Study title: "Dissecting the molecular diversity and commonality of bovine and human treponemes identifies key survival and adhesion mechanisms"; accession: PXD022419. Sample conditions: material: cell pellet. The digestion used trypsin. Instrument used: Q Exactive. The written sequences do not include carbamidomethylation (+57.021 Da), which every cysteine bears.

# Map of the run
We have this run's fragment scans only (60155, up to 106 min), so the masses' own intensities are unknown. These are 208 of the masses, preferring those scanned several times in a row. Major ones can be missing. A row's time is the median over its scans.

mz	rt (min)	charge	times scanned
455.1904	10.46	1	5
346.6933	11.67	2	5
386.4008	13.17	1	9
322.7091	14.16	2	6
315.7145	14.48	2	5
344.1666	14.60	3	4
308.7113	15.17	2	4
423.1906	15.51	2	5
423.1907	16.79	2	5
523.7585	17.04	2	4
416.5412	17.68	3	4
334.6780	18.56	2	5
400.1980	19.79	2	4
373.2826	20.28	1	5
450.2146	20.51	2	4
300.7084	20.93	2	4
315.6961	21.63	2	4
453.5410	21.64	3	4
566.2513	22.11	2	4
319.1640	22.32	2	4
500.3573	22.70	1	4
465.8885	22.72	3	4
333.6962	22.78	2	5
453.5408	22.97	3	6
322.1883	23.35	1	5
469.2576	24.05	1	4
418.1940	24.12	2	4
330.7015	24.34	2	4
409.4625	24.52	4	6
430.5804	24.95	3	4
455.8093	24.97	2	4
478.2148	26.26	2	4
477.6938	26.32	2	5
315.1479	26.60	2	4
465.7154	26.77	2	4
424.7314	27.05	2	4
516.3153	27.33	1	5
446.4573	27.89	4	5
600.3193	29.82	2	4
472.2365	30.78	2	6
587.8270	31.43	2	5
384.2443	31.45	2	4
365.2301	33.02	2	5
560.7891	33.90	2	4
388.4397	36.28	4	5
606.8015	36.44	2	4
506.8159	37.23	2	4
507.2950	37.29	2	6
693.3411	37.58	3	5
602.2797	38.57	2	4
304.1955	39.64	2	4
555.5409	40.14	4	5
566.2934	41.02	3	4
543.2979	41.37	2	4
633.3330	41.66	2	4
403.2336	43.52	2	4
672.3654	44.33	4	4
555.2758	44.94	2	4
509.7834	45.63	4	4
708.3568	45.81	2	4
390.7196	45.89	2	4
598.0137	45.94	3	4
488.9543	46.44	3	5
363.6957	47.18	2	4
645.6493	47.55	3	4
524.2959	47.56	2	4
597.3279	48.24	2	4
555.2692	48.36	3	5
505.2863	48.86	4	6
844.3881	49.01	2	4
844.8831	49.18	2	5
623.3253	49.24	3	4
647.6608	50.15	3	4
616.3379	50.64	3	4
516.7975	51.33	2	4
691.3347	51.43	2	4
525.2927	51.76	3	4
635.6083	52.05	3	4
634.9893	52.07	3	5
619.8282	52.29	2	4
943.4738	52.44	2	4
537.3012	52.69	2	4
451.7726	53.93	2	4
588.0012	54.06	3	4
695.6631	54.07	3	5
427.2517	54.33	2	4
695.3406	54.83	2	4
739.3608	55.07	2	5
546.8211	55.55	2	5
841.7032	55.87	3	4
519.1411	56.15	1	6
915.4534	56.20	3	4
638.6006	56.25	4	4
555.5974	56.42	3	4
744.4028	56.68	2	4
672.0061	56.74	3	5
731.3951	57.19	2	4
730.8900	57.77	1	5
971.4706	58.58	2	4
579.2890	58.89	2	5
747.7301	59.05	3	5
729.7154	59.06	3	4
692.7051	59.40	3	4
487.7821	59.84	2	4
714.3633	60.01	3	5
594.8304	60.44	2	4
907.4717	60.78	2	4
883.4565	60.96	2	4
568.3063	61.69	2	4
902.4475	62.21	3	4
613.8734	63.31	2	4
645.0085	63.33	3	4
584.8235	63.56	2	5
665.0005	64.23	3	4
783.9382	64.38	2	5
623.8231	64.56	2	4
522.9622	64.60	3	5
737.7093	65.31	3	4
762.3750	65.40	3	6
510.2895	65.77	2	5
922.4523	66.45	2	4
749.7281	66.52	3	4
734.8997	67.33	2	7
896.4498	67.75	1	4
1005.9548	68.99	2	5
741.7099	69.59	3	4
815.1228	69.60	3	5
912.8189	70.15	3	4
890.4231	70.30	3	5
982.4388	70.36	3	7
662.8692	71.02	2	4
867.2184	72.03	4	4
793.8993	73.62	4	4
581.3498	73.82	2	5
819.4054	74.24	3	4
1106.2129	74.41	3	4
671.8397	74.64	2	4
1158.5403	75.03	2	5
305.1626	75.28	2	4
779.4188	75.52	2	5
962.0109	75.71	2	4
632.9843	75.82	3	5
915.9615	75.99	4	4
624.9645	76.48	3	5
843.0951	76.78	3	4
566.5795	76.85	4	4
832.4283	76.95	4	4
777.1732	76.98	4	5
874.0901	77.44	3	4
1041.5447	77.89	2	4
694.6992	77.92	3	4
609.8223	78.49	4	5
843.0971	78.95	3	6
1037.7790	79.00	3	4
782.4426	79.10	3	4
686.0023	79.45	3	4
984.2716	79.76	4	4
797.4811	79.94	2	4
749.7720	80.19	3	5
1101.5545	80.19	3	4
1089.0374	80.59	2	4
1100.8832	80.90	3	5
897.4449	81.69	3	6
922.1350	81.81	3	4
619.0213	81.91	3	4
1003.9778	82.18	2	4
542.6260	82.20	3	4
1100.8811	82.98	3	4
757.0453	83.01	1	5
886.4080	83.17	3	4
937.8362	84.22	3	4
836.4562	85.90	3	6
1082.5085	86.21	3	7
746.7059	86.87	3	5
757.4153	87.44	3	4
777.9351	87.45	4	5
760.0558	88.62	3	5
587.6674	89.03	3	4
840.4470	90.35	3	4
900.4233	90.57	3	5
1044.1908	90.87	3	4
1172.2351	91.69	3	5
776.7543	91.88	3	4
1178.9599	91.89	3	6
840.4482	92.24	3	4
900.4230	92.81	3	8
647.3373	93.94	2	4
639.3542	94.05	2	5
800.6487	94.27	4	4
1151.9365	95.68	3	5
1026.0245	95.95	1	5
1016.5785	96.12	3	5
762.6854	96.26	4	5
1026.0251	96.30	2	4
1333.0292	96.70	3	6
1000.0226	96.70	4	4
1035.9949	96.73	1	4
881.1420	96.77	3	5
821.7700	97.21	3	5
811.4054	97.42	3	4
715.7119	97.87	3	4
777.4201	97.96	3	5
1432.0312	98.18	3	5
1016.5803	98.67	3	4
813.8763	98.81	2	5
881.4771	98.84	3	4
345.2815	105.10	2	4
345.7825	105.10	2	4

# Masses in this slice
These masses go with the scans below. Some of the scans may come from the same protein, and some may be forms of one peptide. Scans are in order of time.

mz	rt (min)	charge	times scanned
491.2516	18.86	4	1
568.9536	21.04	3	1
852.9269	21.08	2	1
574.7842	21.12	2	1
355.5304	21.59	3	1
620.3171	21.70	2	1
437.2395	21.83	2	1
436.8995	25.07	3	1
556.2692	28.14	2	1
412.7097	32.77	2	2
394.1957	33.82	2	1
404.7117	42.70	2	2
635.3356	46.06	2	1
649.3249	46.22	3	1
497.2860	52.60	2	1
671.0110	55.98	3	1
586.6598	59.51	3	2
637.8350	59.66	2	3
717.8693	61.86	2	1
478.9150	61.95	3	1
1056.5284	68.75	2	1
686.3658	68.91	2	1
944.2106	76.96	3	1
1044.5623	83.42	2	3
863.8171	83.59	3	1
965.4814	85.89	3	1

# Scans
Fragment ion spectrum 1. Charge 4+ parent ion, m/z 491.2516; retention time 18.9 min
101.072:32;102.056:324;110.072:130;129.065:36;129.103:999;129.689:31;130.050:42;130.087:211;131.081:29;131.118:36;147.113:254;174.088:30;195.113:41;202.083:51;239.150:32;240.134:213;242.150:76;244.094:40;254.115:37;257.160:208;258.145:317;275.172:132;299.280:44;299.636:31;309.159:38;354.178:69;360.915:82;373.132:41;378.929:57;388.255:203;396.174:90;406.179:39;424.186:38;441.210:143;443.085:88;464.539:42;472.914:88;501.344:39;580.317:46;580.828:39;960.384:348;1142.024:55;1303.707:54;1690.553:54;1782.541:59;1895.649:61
Rank 1: EKNSENTGTKENEIIQK [0.90]
Peak labels: 101.072 [imm. Q], 102.056 [a1], 129.103 [y1-H2O], 130.087 [y1-NH3], 147.113 [y1], 240.134 [b2-H2O], 257.160 [y2-H2O], 258.145 [b2], 275.172 [y2], 354.178 [b3-H2O], 388.255 [y3], 441.210 [b4-H2O], 501.344 [y4], 580.317 [y10²⁺]

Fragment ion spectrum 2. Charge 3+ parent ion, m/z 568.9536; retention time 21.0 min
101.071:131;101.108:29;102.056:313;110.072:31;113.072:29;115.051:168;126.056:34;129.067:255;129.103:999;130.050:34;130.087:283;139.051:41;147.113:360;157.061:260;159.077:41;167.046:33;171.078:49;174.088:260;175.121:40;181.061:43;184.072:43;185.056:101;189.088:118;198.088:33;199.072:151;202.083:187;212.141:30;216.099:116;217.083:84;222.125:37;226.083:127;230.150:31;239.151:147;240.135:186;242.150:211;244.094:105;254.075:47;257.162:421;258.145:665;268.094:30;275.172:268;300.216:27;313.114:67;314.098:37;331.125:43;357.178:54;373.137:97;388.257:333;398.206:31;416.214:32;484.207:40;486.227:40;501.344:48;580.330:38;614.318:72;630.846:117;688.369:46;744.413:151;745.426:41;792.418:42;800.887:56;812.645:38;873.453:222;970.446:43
Compared with scan 1, this peptide measures about 257.14 Da lighter. Shared peaks include scan 1's y1, y2, y3, y4 and y10²⁺.
Rank 1: NSENTGTKENEIIQK [0.99]
Peak labels: 101.071 [imm. Q], 101.108 [imm. K], 102.056 [imm. E], 129.103 [y1-H2O], 130.087 [y1-NH3], 147.113 [y1], 174.088 [a2], 184.072 [b2-H2O], 185.056 [b2-NH3], 202.083 [b2], 257.162 [y2-H2O], 258.145 [y2-NH3], 275.172 [y2], 313.114 [b3-H2O], 314.098 [b3-NH3], 331.125 [b3], 357.178 [NEI internal], 373.137 [ENE internal], 388.257 [y3], 416.214 [GTKE internal], 501.344 [y4], 580.330 [y10²⁺], 630.846 [y11²⁺]

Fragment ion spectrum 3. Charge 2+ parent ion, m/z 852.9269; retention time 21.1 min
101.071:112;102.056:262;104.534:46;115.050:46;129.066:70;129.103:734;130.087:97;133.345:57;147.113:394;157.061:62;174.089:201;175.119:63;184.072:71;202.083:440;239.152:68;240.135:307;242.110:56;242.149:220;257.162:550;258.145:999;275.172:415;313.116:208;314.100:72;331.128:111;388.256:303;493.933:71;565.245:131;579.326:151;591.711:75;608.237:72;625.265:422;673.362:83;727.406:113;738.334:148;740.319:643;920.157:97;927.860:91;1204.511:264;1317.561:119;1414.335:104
The same neutral mass as scan 2, at another charge and at about the same time. The peaks in common include that scan's b2, b3, y1, y2 and y3.
Rank 1: NSENTGTKENEIIQK [0.90]
Peak labels: 101.071 [imm. Q], 102.056 [imm. E], 129.103 [y1-H2O], 130.087 [y1-NH3], 147.113 [y1], 174.089 [a2], 184.072 [b2-H2O], 202.083 [b2], 242.149 [IQ internal], 257.162 [y2-H2O], 258.145 [y2-NH3], 275.172 [y2], 313.116 [b3-H2O], 314.100 [b3-NH3], 331.128 [b3], 388.256 [y3], 727.406 [y6-NH3], 1204.511 [b11]

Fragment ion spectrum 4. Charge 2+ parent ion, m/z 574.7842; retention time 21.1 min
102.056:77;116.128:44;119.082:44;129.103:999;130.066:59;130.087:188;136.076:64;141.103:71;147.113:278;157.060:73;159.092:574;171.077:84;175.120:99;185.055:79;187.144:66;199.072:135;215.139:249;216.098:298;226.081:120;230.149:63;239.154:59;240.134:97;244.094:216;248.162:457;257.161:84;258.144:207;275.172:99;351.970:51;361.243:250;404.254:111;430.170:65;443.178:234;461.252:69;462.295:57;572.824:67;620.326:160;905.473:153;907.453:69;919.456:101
Rank 1: NEWVSEKEK [0.85] or anything else [0.15]
Peak labels: 102.056 [imm. E], 129.103 [y1-H2O], 130.087 [y1-NH3], 147.113 [y1], 159.092 [imm. W], 216.098 [a2], 226.081 [b2-H2O], 244.094 [b2], 258.144 [y2-H2O], 404.254 [y3], 430.170 [b3], 620.326 [y5], 905.473 [y7]

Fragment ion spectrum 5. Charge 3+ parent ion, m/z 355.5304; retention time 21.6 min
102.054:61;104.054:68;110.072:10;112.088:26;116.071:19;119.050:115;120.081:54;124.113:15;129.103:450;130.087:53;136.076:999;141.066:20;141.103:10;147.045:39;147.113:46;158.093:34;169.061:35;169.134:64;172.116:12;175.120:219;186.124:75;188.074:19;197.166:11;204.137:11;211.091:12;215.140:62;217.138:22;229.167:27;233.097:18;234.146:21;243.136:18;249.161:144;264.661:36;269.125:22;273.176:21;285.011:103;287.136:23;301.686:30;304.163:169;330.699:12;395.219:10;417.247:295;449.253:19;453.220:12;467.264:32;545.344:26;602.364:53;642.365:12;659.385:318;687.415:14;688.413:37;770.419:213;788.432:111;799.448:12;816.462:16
Rank 1: YIEGGKIER [0.99]
Peak labels: 112.088 [imm. R-NH3], 136.076 [imm. Y], 158.093 [y1-NH3], 175.120 [y1], 186.124 [GK internal], 215.140 [IE-CO internal], 243.136 [IE internal], 249.161 [a2], 264.661 [y4-NH3²⁺], 273.176 [y4²⁺], 287.136 [y2-NH3], 301.686 [y5²⁺], 304.163 [y2], 417.247 [y3], 545.344 [y4], 602.364 [y5], 642.365 [y6-NH3], 659.385 [y6], 770.419 [y7-H2O], 788.432 [y7]

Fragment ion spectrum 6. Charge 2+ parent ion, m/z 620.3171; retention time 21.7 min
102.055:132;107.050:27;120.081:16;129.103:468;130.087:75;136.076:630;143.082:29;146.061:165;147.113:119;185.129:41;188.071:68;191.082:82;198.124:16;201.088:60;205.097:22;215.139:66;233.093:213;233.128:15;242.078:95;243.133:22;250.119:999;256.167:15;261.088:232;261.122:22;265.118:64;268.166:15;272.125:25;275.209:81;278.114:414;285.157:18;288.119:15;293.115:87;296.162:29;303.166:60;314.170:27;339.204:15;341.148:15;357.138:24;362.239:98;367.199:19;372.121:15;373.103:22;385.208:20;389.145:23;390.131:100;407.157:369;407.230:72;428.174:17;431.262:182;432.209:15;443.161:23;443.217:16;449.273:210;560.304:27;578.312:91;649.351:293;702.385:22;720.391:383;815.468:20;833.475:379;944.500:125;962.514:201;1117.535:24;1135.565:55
Rank 1: NYELAAESSKK [0.99]
Peak labels: 102.055 [imm. E], 129.103 [y1-H2O], 130.087 [y1-NH3], 136.076 [imm. Y], 143.082 [AA internal], 147.113 [y1], 185.129 [LA internal], 201.088 [AE internal], 215.139 [EL-CO internal], 243.133 [EL internal], 250.119 [a2], 256.167 [LAA internal], 261.088 [b2-NH3], 265.118 [YE-CO internal], 272.125 [AAE internal], 275.209 [y2], 278.114 [b2], 285.157 [SSK-H2O internal], 288.119 [AES internal], 293.115 [YE internal], 296.162 [ELA-H2O internal], 303.166 [SSK internal], 314.170 [ELA internal], 362.239 [y3], 385.208 [ELAA internal], 389.145 [b3-H2O], 390.131 [b3-NH3], 407.157 [b3], 431.262 [y4-H2O], 432.209 [ESSK internal], 449.273 [y4], 560.304 [y5-H2O], 578.312 [y5], 649.351 [y6], 702.385 [y7-H2O], 720.391 [y7], 815.468 [y8-H2O], 833.475 [y8], 944.500 [y9-H2O], 962.514 [y9]

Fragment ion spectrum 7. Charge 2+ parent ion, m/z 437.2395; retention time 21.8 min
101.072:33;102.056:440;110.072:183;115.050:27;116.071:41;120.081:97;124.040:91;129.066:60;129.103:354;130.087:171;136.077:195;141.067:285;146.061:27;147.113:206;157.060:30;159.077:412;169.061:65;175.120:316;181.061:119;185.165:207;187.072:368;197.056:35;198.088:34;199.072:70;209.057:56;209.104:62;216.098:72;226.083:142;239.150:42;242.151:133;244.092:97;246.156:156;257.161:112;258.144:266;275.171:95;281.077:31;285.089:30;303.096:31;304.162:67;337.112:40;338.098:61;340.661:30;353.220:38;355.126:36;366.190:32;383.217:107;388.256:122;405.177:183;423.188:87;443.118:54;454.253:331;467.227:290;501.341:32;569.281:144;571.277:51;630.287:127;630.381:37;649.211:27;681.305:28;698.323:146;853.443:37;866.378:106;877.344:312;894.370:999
Compared with scan 2, the neutral mass is about 831.37 Da lighter. Shared peaks include that scan's y1, y2, y3 and y4.
Rank 1: ENEIIQK [0.98]
Peak labels: 101.072 [imm. Q], 102.056 [a1], 129.103 [y1-H2O], 130.087 [y1-NH3], 147.113 [y1], 216.098 [a2], 226.083 [b2-H2O], 244.092 [b2], 257.161 [y2-H2O], 258.144 [y2-NH3], 275.171 [y2], 355.126 [b3-H2O], 388.256 [y3], 501.341 [y4], 630.381 [y5]

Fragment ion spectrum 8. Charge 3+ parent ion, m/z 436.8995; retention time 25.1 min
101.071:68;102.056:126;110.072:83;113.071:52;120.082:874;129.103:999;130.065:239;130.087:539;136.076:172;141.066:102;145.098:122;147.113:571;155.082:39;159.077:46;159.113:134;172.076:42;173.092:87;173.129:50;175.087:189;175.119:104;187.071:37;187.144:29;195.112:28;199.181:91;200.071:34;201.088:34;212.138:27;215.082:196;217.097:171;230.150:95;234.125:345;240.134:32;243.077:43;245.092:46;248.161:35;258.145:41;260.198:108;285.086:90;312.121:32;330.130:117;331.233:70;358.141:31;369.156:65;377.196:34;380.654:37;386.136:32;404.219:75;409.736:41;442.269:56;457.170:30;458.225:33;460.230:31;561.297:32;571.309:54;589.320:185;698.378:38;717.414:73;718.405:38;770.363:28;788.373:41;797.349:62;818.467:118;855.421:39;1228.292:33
Rank 1: NFGTATKEEAIK [0.99]
Peak labels: 102.056 [imm. E], 120.082 [imm. F], 129.103 [y1-H2O], 130.087 [y1-NH3], 141.066 [GT-H2O internal], 145.098 [TA-CO internal], 147.113 [y1], 155.082 [TA-H2O internal], 159.077 [GT internal], 173.092 [TA internal], 201.088 [EA internal], 212.138 [TK-H2O internal], 230.150 [TK internal], 234.125 [a2], 240.134 [KE-H2O internal], 245.092 [b2-NH3], 258.145 [KE internal], 260.198 [y2], 312.121 [EEA-H2O internal], 330.130 [EEA internal], 331.233 [y3], 409.736 [y7²⁺], 442.269 [y4-H2O], 458.225 [KEEA internal], 571.309 [y5-H2O], 589.320 [y5], 717.414 [y6], 818.467 [y7]

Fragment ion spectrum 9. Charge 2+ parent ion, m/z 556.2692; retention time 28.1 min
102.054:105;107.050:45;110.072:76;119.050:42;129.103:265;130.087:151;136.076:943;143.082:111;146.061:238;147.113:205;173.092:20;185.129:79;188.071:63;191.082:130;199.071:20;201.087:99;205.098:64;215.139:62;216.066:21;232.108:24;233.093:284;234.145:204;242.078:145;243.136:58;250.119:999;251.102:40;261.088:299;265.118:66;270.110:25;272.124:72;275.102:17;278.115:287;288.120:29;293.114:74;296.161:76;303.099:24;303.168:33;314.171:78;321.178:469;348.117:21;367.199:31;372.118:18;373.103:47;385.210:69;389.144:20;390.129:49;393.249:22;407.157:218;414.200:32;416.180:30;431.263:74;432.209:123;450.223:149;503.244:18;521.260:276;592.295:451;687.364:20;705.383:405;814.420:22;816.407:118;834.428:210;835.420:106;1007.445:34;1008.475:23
Compared with scan 6, this peptide measures about 128.10 Da lighter. The peaks in common include that scan's b2, b3 and y1. Shifted by that mass: that scan's y3 to 234.145 (y2 here), y4 to 321.178 (y3 here), y5 to 450.223 (y4 here), y6 to 521.260 (y5 here), y7 to 592.295 (y6 here).
Rank 1: NYELAAESSK [0.99]
Peak labels: 102.054 [imm. E], 129.103 [y1-H2O], 130.087 [y1-NH3], 136.076 [imm. Y], 143.082 [AA internal], 147.113 [y1], 173.092 [AE-CO internal], 185.129 [LA internal], 201.087 [AE internal], 215.139 [EL-CO internal], 234.145 [y2], 243.136 [EL internal], 250.119 [a2], 261.088 [b2-NH3], 265.118 [YE-CO internal], 270.110 [AES-H2O internal], 272.124 [AAE internal], 275.102 [YE-H2O internal], 278.115 [b2], 288.120 [AES internal], 293.114 [YE internal], 296.161 [ELA-H2O internal], 303.168 [y3-H2O], 314.171 [ELA internal], 321.178 [y3], 385.210 [ELAA internal], 389.144 [b3-H2O], 390.129 [b3-NH3], 407.157 [b3], 432.209 [y4-H2O], 450.223 [y4], 503.244 [y5-H2O], 521.260 [y5], 592.295 [y6], 687.364 [y7-H2O], 705.383 [y7], 816.407 [y8-H2O], 834.428 [y8]

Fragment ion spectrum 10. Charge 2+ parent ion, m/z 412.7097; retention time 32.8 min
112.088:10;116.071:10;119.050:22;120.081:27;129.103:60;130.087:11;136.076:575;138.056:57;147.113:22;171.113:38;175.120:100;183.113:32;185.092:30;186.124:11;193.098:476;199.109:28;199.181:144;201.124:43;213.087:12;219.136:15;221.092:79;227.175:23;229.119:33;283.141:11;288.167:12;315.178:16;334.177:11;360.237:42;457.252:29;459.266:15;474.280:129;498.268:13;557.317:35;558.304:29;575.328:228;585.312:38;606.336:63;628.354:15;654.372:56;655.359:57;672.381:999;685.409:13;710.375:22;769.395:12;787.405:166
Rank 1: AM(+15.99)FNIGR [0.90]
Peak labels: 112.088 [imm. R-NH3], 120.081 [imm. F], 175.120 [y1], 459.266 [y4], 606.336 [y5]
Another precursor seems to contribute: GYIIDPTNGKR [z=3] - 221.092 [b2], 334.177 [b3], 360.237 [y3], 474.280 [y4], 575.328 [y5], 672.381 [y6], 787.405 [y7]

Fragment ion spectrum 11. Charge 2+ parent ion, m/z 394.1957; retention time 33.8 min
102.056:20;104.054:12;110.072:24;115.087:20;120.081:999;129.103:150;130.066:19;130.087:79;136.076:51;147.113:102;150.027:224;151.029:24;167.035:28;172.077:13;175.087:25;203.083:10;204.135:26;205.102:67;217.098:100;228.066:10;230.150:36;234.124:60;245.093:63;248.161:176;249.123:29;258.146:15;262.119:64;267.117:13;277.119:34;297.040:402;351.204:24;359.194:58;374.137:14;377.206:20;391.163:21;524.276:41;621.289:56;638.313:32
Rank 1: AAMYFGK [0.90]
Peak labels: 104.054 [imm. M], 115.087 [a2], 120.081 [imm. F], 129.103 [y1-H2O], 130.087 [y1-NH3], 136.076 [imm. Y], 147.113 [y1], 203.083 [AM internal], 204.135 [y2], 249.123 [y4-NH3²⁺], 351.204 [y3]

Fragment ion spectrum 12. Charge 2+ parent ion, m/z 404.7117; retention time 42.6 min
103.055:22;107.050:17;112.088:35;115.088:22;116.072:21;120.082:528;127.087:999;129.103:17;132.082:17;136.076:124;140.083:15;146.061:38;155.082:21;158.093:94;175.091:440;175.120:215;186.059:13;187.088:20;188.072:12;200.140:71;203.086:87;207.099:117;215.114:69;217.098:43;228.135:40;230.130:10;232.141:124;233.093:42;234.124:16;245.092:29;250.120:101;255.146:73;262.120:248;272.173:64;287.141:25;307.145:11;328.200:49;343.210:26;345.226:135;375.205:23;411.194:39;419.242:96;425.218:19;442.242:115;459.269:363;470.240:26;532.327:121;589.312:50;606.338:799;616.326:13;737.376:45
Relative to scan 10, the neutral mass is about 16.00 Da lighter. Recurring here: scan 10's y1, y4 and y5.
Rank 1: AMFNIGR [0.99]
Peak labels: 112.088 [imm. R-NH3], 120.082 [imm. F], 158.093 [y1-NH3], 175.091 [a2], 175.120 [y1], 200.140 [NI-CO internal], 203.086 [b2], 215.114 [y2-NH3], 228.135 [NI internal], 232.141 [y2], 234.124 [FN-CO internal], 262.120 [FN internal], 328.200 [y3-NH3], 345.226 [y3], 375.205 [FNI internal], 442.242 [y4-NH3], 459.269 [y4], 589.312 [y5-NH3], 606.338 [y5], 737.376 [y6]

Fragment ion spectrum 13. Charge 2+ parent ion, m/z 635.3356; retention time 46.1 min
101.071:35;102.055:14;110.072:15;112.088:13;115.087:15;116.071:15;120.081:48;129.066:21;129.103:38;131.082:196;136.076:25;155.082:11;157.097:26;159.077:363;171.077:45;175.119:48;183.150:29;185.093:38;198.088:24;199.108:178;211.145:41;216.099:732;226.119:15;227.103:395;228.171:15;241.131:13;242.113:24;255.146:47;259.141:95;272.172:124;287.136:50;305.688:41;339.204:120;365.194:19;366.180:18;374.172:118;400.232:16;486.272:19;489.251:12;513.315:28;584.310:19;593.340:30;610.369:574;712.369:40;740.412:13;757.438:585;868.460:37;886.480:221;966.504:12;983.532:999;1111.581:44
Rank 1: SAGAPEFPLQPR [0.99]
Peak labels: 101.071 [imm. Q], 102.055 [imm. E], 112.088 [imm. R-NH3], 120.081 [imm. F], 129.066 [AG internal], 131.082 [a2], 159.077 [b2], 175.119 [y1], 183.150 [PL-CO internal], 198.088 [b3-H2O], 199.108 [PE-CO internal], 211.145 [PL internal], 216.099 [b3], 226.119 [QP internal], 227.103 [PE internal], 255.146 [y2-NH3], 259.141 [a4], 272.172 [y2], 287.136 [b4], 339.204 [PLQ internal], 366.180 [b5-H2O], 374.172 [PEF internal], 400.232 [y3], 486.272 [FPLQ internal], 513.315 [y4], 584.310 [PEFPL internal], 593.340 [y5-NH3], 610.369 [y5], 712.369 [PEFPLQ internal], 740.412 [y6-NH3], 757.438 [y6], 886.480 [y7], 966.504 [y8-NH3], 983.532 [y8]

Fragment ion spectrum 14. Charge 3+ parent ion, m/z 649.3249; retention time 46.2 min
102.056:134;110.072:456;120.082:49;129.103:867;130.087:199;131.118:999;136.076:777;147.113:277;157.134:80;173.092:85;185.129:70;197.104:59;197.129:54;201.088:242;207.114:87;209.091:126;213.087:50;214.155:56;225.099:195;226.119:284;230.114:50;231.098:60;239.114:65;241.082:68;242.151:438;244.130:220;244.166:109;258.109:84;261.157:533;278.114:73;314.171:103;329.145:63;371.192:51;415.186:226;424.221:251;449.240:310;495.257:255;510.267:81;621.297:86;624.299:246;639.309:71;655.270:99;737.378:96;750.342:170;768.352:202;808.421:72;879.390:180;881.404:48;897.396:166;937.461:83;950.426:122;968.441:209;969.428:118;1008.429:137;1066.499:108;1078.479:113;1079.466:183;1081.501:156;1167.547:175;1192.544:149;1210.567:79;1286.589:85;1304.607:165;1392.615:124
Rank 1: LQEALSHTEEAIEAYNK [0.99]
Peak labels: 102.056 [imm. E], 110.072 [imm. H], 129.103 [y1-H2O], 130.087 [y1-NH3], 136.076 [imm. Y], 147.113 [y1], 157.134 [AL-CO internal], 173.092 [EA-CO internal], 185.129 [AL internal], 197.104 [SH-CO internal], 201.088 [EA internal], 213.087 [TE-H2O internal], 214.155 [a2], 225.099 [SH internal], 230.114 [QE-CO internal], 231.098 [TE internal], 239.114 [HT internal], 242.151 [b2], 244.130 [y2-NH3], 258.109 [QE internal], 261.157 [y2], 278.114 [YN internal], 314.171 [EAL internal], 329.145 [QEA internal], 371.192 [b3], 424.221 [y3], 495.257 [y4], 624.299 [y5], 737.378 [y6], 808.421 [y7], 937.461 [y8], 1066.499 [y9], 1167.547 [y10], 1192.544 [b11-NH3], 1286.589 [y11-H2O], 1304.607 [y11]

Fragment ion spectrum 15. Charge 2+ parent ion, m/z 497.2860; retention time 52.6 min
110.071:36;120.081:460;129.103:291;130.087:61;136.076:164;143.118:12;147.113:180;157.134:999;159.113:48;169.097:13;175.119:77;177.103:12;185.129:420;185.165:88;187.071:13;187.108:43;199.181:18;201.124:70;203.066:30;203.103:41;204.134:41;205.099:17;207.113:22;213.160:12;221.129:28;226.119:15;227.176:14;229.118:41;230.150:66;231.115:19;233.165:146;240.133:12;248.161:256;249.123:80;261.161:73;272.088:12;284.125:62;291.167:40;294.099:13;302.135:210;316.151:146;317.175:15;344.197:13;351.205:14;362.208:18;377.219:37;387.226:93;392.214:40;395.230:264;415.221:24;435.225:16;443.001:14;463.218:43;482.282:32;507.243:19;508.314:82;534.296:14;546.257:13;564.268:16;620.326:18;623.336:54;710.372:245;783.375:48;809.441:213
Rank 1: ALVSDIFTK [0.99]
Peak labels: 120.081 [imm. F], 129.103 [y1-H2O], 130.087 [y1-NH3], 147.113 [y1], 157.134 [a2], 159.113 [VS-CO internal], 169.097 [VS-H2O internal], 185.129 [b2], 185.165 [LV-CO internal], 187.108 [VS internal], 201.124 [DI-CO internal], 203.066 [SD internal], 213.160 [LV internal], 221.129 [FT-CO internal], 229.118 [DI internal], 230.150 [y2-H2O], 231.115 [FT-H2O internal], 233.165 [IF-CO internal], 248.161 [y2], 249.123 [FT internal], 261.161 [IF internal], 284.125 [VSD-H2O internal], 302.135 [VSD internal], 316.151 [SDI internal], 344.197 [IFT-H2O internal], 362.208 [IFT internal], 377.219 [y3-H2O], 395.230 [y3], 415.221 [LVSD internal], 463.218 [SDIF internal], 508.314 [y4], 623.336 [y5], 710.372 [y6], 809.441 [y7]

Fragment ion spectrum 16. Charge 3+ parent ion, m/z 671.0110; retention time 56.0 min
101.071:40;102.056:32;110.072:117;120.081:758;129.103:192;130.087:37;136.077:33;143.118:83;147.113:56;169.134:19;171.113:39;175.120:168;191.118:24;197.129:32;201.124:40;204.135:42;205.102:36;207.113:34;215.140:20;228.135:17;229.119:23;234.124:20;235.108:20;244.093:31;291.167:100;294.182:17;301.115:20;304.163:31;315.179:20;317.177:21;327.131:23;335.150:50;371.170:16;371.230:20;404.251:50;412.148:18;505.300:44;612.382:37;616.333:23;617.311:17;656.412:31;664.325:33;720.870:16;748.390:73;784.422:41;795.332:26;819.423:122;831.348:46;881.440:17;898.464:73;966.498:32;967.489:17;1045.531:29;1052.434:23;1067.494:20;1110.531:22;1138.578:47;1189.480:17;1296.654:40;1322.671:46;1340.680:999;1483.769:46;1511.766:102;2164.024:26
Rank 1: KLEGQDLNFFADQTLSGK [0.99]
Peak labels: 101.071 [imm. Q], 102.056 [imm. E], 120.081 [imm. F], 129.103 [y1-H2O], 130.087 [y1-NH3], 147.113 [y1], 197.129 [TL-H2O internal], 201.124 [LS internal], 204.135 [y2], 215.140 [TL internal], 228.135 [LN internal], 229.119 [DL internal], 244.093 [QD internal], 291.167 [y3], 301.115 [GQD internal], 371.230 [b3], 404.251 [y4], 505.300 [y5], 616.333 [y6-NH3], 748.390 [y7], 784.422 [b7], 819.423 [y8], 881.440 [b8-NH3], 898.464 [b8], 966.498 [y9], 1045.531 [b9], 1322.671 [y12-H2O], 1340.680 [y12]

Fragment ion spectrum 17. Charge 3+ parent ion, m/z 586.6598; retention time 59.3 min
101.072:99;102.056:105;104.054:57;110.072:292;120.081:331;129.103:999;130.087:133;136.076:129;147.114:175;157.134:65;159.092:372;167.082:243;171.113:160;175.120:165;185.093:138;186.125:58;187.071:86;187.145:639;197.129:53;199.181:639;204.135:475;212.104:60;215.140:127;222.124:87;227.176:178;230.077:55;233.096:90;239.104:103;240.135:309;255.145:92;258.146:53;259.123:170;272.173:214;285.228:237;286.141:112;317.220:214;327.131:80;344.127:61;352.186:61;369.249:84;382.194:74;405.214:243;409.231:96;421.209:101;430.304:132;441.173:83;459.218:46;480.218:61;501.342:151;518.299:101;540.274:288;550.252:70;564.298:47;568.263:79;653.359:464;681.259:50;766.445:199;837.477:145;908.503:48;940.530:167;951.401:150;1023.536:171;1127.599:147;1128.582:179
Rank 1: LLEKFPNDNWALLGK [0.99]
Peak labels: 102.056 [imm. E], 120.081 [imm. F], 129.103 [y1-H2O], 130.087 [y1-NH3], 147.114 [y1], 159.092 [imm. W], 186.125 [y2-H2O], 199.181 [a2], 204.135 [y2], 227.176 [b2], 317.220 [y3], 327.131 [PND internal], 405.214 [EKF internal], 430.304 [y4], 441.173 [PNDN internal], 501.342 [y5], 518.299 [LEKF internal], 564.298 [y10²⁺], 1127.599 [y10]
Another precursor seems to contribute: EMTQLHDNIAGLDAAILMHPR [z=4] - 175.120 [y1], 272.173 [y2], 409.231 [y3], 540.274 [y4], 653.359 [y5], 766.445 [y6], 837.477 [y7]

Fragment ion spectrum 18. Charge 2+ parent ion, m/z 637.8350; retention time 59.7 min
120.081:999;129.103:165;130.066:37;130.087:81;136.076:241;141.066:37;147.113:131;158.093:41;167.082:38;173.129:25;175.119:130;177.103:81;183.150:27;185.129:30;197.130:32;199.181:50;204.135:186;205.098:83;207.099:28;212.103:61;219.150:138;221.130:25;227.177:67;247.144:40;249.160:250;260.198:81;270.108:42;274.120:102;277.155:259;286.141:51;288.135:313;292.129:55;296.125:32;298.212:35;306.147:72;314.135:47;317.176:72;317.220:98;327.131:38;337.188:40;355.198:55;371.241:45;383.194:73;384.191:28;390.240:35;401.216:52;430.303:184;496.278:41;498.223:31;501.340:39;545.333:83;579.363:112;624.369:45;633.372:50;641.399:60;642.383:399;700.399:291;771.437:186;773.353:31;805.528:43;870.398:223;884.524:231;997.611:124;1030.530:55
Compared with scan 17, this peptide measures about 483.30 Da lighter. The peaks in common include that scan's y1, y2, y3, y4 and y5.
Rank 1: FPNDNWALLGK [0.99]
Peak labels: 120.081 [imm. F], 129.103 [y1-H2O], 130.087 [y1-NH3], 147.113 [y1], 204.135 [y2], 298.212 [ALL internal], 317.220 [y3], 327.131 [PND internal], 430.303 [y4], 501.340 [y5], 1030.530 [y9]
Another precursor seems to contribute: LYILAPSEIVR [z=2] - 175.119 [y1], 277.155 [b2], 390.240 [b3], 700.399 [y6], 771.437 [y7], 884.524 [y8], 997.611 [y9]

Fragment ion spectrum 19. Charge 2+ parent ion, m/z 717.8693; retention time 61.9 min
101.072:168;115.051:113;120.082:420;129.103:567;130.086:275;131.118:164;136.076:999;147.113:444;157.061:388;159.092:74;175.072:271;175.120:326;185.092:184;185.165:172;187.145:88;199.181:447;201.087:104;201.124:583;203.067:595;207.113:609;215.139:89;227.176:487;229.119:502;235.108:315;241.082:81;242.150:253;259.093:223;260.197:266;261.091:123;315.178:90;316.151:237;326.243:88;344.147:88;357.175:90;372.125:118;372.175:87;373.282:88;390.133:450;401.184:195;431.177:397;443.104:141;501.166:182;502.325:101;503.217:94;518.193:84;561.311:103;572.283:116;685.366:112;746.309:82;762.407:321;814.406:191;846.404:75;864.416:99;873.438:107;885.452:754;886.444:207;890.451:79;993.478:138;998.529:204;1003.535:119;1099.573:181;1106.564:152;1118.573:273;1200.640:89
Rank 1: AYTTIAEIYFSR [0.99]
Peak labels: 120.082 [imm. F], 136.076 [imm. Y], 175.120 [y1], 207.113 [a2], 235.108 [b2], 572.283 [y4], 685.366 [y5], 814.406 [y6], 885.452 [y7], 998.529 [y8], 1099.573 [y9], 1200.640 [y10]
Another precursor seems to contribute: SDLDLQMEEIIK [z=2] - 147.113 [y1], 203.067 [b2], 260.197 [y2], 316.151 [b3], 373.282 [y3], 431.177 [b4], 502.325 [y4], 762.407 [y6], 1118.573 [y9]

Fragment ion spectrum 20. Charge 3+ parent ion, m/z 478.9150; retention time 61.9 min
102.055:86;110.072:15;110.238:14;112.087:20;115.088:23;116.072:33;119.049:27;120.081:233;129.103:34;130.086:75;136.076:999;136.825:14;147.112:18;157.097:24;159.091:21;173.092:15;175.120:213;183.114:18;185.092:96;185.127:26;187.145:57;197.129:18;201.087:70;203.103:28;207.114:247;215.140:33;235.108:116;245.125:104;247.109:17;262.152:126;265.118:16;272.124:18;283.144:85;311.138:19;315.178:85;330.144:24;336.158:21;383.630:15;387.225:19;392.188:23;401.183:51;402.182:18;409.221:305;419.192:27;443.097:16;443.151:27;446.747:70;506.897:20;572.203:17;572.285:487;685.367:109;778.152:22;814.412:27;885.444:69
The same neutral mass as scan 19, in a different charge state and at about the same time. The peaks in common include that scan's b2, y1, y4, y5, y6 and y7.
Rank 1: AYTTIAEIYFSR [0.99]
Peak labels: 102.055 [imm. E], 112.087 [imm. R-NH3], 120.081 [imm. F], 136.076 [imm. Y], 173.092 [AE-CO internal], 175.120 [y1], 185.092 [TT-H2O internal], 185.127 [IA internal], 187.145 [TI-CO internal], 197.129 [TI-H2O internal], 201.087 [AE internal], 203.103 [TT internal], 207.114 [a2], 215.140 [TI internal], 235.108 [b2], 245.125 [y2-NH3], 247.109 [YT-H2O internal], 262.152 [y2], 265.118 [YT internal], 283.144 [YF-CO internal], 311.138 [YF internal], 336.158 [b3], 387.225 [TTIA internal], 409.221 [y3], 419.192 [b4-H2O], 572.285 [y4], 685.367 [y5], 814.412 [y6], 885.444 [y7]

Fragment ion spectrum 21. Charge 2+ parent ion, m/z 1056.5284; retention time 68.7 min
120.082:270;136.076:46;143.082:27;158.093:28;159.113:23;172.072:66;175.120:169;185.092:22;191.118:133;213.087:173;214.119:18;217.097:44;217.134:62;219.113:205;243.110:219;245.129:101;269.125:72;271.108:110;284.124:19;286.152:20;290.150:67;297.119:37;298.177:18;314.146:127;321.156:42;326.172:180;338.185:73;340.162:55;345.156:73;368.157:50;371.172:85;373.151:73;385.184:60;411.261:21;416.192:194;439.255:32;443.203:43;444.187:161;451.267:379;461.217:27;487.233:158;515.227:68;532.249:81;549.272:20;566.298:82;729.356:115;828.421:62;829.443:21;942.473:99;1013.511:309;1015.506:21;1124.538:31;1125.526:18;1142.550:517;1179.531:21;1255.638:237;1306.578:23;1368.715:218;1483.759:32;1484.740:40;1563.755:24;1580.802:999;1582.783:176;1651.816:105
Rank 1: FAAGNAPDLIEANVYDIYR [0.99]
Peak labels: 120.082 [imm. F], 136.076 [imm. Y], 143.082 [AA internal], 158.093 [y1-NH3], 172.072 [GN internal], 175.120 [y1], 185.092 [PD-CO internal], 191.118 [a2], 213.087 [PD internal], 214.119 [NV internal], 219.113 [b2], 243.110 [AGN internal], 284.124 [APD internal], 290.150 [b3], 314.146 [AAGN internal], 321.156 [y2-NH3], 326.172 [PDL internal], 338.185 [y2], 340.162 [GNAP internal], 439.255 [PDLI internal], 443.203 [b5-H2O], 444.187 [b5-NH3], 451.267 [y3], 461.217 [b5], 515.227 [b6-NH3], 532.249 [b6], 549.272 [y4-NH3], 566.298 [y4], 729.356 [y5], 828.421 [y6], 942.473 [y7], 1013.511 [y8], 1124.538 [y9-H2O], 1125.526 [y9-NH3], 1142.550 [y9], 1255.638 [y10], 1368.715 [y11], 1483.759 [y12], 1563.755 [y13-NH3], 1580.802 [y13], 1651.816 [y14]

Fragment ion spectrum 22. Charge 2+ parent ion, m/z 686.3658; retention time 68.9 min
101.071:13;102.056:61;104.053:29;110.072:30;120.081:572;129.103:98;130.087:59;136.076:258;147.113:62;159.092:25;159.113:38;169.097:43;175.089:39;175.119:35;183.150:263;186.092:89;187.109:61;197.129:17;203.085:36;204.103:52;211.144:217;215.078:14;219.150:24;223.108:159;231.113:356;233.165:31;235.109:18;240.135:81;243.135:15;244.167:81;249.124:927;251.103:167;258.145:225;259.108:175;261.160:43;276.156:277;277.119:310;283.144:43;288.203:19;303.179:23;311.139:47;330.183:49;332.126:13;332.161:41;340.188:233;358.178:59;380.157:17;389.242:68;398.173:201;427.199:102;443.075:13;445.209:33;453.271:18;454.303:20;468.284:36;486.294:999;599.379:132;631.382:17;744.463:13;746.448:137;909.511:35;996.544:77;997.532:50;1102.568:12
Rank 1: EFVSYFLPIEK [0.99]
Peak labels: 102.056 [a1], 120.081 [imm. F], 129.103 [y1-H2O], 130.087 [y1-NH3], 136.076 [imm. Y], 147.113 [y1], 159.113 [VS-CO internal], 169.097 [VS-H2O internal], 183.150 [LP-CO internal], 187.109 [VS internal], 211.144 [LP internal], 223.108 [SY-CO internal], 233.165 [FL-CO internal], 243.135 [IE internal], 249.124 [a2], 251.103 [SY internal], 258.145 [y2-H2O], 259.108 [b2-H2O], 261.160 [FL internal], 276.156 [y2], 277.119 [b2], 283.144 [YF-CO internal], 311.139 [YF internal], 340.188 [PIE internal], 358.178 [b3-H2O], 389.242 [y3], 398.173 [SYF internal], 445.209 [b4-H2O], 453.271 [LPIE internal], 468.284 [y4-H2O], 486.294 [y4], 599.379 [y5], 746.448 [y6], 909.511 [y7], 996.544 [y8]

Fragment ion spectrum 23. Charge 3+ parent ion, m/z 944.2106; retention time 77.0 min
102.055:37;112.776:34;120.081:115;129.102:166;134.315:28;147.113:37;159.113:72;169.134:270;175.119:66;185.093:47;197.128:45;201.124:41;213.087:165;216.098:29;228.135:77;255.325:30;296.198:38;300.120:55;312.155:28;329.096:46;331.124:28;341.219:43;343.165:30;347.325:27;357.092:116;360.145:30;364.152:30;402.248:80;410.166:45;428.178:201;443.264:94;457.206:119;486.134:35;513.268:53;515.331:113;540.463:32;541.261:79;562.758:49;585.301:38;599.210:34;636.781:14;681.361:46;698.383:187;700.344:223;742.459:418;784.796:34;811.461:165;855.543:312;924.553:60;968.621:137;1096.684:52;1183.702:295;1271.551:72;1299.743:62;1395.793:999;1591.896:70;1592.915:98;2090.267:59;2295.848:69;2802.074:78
Rank 1: LKNDNIIISVEPVPDSQLINILNLR [0.98]
Peak labels: 102.055 [imm. E], 169.134 [PV-CO internal], 175.119 [y1], 185.093 [PD-CO internal], 197.128 [PV internal], 201.124 [IS internal], 213.087 [PD internal], 216.098 [SQ internal], 228.135 [NI internal], 300.120 [PDS internal], 312.155 [VPD internal], 331.124 [DSQ internal], 341.219 [NII internal], 402.248 [y3], 428.178 [PDSQ internal], 457.206 [NDNI internal], 515.331 [y4], 541.261 [PDSQL internal], 585.301 [b5], 681.361 [b6-NH3], 698.383 [b6], 742.459 [y6], 811.461 [b7], 855.543 [y7], 924.553 [b8], 968.621 [y8], 1096.684 [y9], 1183.702 [y10], 1395.793 [y12]

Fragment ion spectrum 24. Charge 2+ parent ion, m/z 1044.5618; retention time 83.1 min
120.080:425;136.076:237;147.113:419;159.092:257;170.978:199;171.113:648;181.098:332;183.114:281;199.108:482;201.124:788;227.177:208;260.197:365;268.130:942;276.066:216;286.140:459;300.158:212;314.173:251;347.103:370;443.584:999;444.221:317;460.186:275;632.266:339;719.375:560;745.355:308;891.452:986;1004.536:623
Rank 1: ISVPTSWAELLTACDALIK [0.90]
Peak labels: 147.113 [y1], 159.092 [imm. W], 183.114 [b2-H2O], 201.124 [b2], 260.197 [y2], 268.130 [PTS-H2O internal], 286.140 [PTS internal], 300.158 [DAL internal], 314.173 [AEL internal], 347.103 [ACD internal], 460.186 [CDAL internal], 719.375 [y6], 891.452 [y8], 1004.536 [y9]

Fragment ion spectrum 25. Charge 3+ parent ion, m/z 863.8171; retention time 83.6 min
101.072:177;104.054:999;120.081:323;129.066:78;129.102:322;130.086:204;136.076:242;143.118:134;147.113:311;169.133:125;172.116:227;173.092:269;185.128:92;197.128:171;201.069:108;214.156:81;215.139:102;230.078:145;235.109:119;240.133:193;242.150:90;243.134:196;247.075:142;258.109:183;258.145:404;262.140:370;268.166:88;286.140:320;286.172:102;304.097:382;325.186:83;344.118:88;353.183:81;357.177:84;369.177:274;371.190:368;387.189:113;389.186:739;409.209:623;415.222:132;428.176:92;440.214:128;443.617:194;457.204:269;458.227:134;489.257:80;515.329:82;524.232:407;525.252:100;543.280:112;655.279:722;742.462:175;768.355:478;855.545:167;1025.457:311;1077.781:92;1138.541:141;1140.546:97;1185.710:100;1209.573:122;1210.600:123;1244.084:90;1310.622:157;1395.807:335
Against scan 23, the neutral mass is about 241.18 Da lighter. The peaks in common include that scan's y4, y6, y7 and y12. Shifted by that mass: that scan's b5 to 344.118 (b3 here), b6 to 457.204 (b4 here).
Rank 1: NDNIIISVEPVPDSQLINILNLR [0.90]
Peak labels: 101.072 [imm. Q], 230.078 [b2], 344.118 [b3], 457.204 [b4], 515.329 [y4], 742.462 [y6], 855.545 [y7], 1395.807 [y12]
Another precursor seems to contribute: MDGITALEQIMDFDK [z=2] - 147.113 [y1], 247.075 [b2], 262.140 [y2], 304.097 [b3], 409.209 [y3], 524.232 [y4], 655.279 [y5], 1025.457 [y8], 1138.541 [y9]

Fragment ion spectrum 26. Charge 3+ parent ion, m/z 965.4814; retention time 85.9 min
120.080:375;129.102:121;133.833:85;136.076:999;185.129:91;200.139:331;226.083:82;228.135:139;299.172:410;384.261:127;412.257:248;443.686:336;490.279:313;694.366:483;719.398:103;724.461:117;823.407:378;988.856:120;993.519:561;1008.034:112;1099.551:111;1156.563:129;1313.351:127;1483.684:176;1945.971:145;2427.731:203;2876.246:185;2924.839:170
Rank 1: ALNILSGQEMQNIYYYGIEGFPAFR [0.90]
Peak labels: 120.080 [imm. F], 136.076 [imm. Y], 185.129 [b2], 200.139 [LN-CO internal], 228.135 [LN internal], 299.172 [b3], 384.261 [a4], 412.257 [b4], 490.279 [y4], 694.366 [y6], 823.407 [y7], 993.519 [y9]

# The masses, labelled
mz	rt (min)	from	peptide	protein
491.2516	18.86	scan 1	EKNSENTGTKENEIIQK	Tetratricopeptide repeat protein (A0A0B7GUI4)
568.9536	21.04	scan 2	NSENTGTKENEIIQK	Tetratricopeptide repeat protein (A0A0B7GUI4)
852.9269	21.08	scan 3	NSENTGTKENEIIQK	Tetratricopeptide repeat protein (A0A0B7GUI4)
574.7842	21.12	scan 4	NEWVSEKEK	Tetratricopeptide repeat protein (A0A0B7GUI4)
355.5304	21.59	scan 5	YIEGGKIER	ABC transporter, solute-binding protein (A0A0B7H1U7)
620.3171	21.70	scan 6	NYELAAESSKK	Tetratricopeptide repeat protein (A0A0B7GUI4)
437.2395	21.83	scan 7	ENEIIQK	Tetratricopeptide repeat protein (A0A0B7GUI4)
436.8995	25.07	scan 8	NFGTATKEEAIK	ABC transporter, solute-binding protein (A0A0B7H1U7)
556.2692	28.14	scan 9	NYELAAESSK	Tetratricopeptide repeat protein (A0A0B7GUI4)
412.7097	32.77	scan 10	AM(+15.99)FNIGR	Tetratricopeptide repeat protein (A0A0B7GUI4)
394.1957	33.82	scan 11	AAMYFGK	ABC transporter, solute-binding protein (A0A0B7H1U7)
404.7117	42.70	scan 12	AMFNIGR	Tetratricopeptide repeat protein (A0A0B7GUI4)
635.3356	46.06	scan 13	SAGAPEFPLQPR	Tetratricopeptide repeat protein (A0A0B7GUI4)
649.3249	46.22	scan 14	LQEALSHTEEAIEAYNK	Tetratricopeptide repeat protein (A0A0B7GUI4)
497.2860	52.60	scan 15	ALVSDIFTK	ABC transporter, solute-binding protein (A0A0B7H1U7)
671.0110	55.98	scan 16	KLEGQDLNFFADQTLSGK	ABC transporter, solute-binding protein (A0A0B7H1U7)
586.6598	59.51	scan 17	LLEKFPNDNWALLGK	Tetratricopeptide repeat protein (A0A0B7GUI4)
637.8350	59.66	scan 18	FPNDNWALLGK	Tetratricopeptide repeat protein (A0A0B7GUI4)
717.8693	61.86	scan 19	AYTTIAEIYFSR	Tetratricopeptide repeat protein (A0A0B7GUI4)
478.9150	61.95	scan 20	AYTTIAEIYFSR	Tetratricopeptide repeat protein (A0A0B7GUI4)
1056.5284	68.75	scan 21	FAAGNAPDLIEANVYDIYR	ABC transporter, solute-binding protein (A0A0B7H1U7)
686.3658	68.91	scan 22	EFVSYFLPIEK	ABC transporter, solute-binding protein (A0A0B7H1U7)
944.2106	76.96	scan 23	LKNDNIIISVEPVPDSQLINILNLR	ABC transporter, solute-binding protein (A0A0B7H1U7)
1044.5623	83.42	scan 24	ISVPTSWAELLTACDALIK	ABC transporter, solute-binding protein (A0A0B7H1U7)
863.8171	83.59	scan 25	NDNIIISVEPVPDSQLINILNLR	ABC transporter, solute-binding protein (A0A0B7H1U7)
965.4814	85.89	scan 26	ALNILSGQEMQNIYYYGIEGFPAFR	ABC transporter, solute-binding protein (A0A0B7H1U7)

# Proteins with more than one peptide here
- Scans 1, 2, 3, 4, 6, 7, 9, 10, 12, 13, 14, 17, 18, 19 and 20: 12 peptides of Tetratricopeptide repeat protein (FUT82_07230, A0A0B7GUI4, Treponema phagedenis). These scans cover residues 62-85, 102-113, 122-132 and 163-213 of its 223 residues.
- Scans 5, 8, 11, 15, 16, 21, 22, 23, 24, 25 and 26: 11 peptides of ABC transporter, solute-binding protein (FUT82_12855, A0A0B7H1U7, Treponema phagedenis). These scans cover residues 56-99, 158-176, 195-221, 249-260, 267-273, 327-351 and 369-388 of its 428 residues.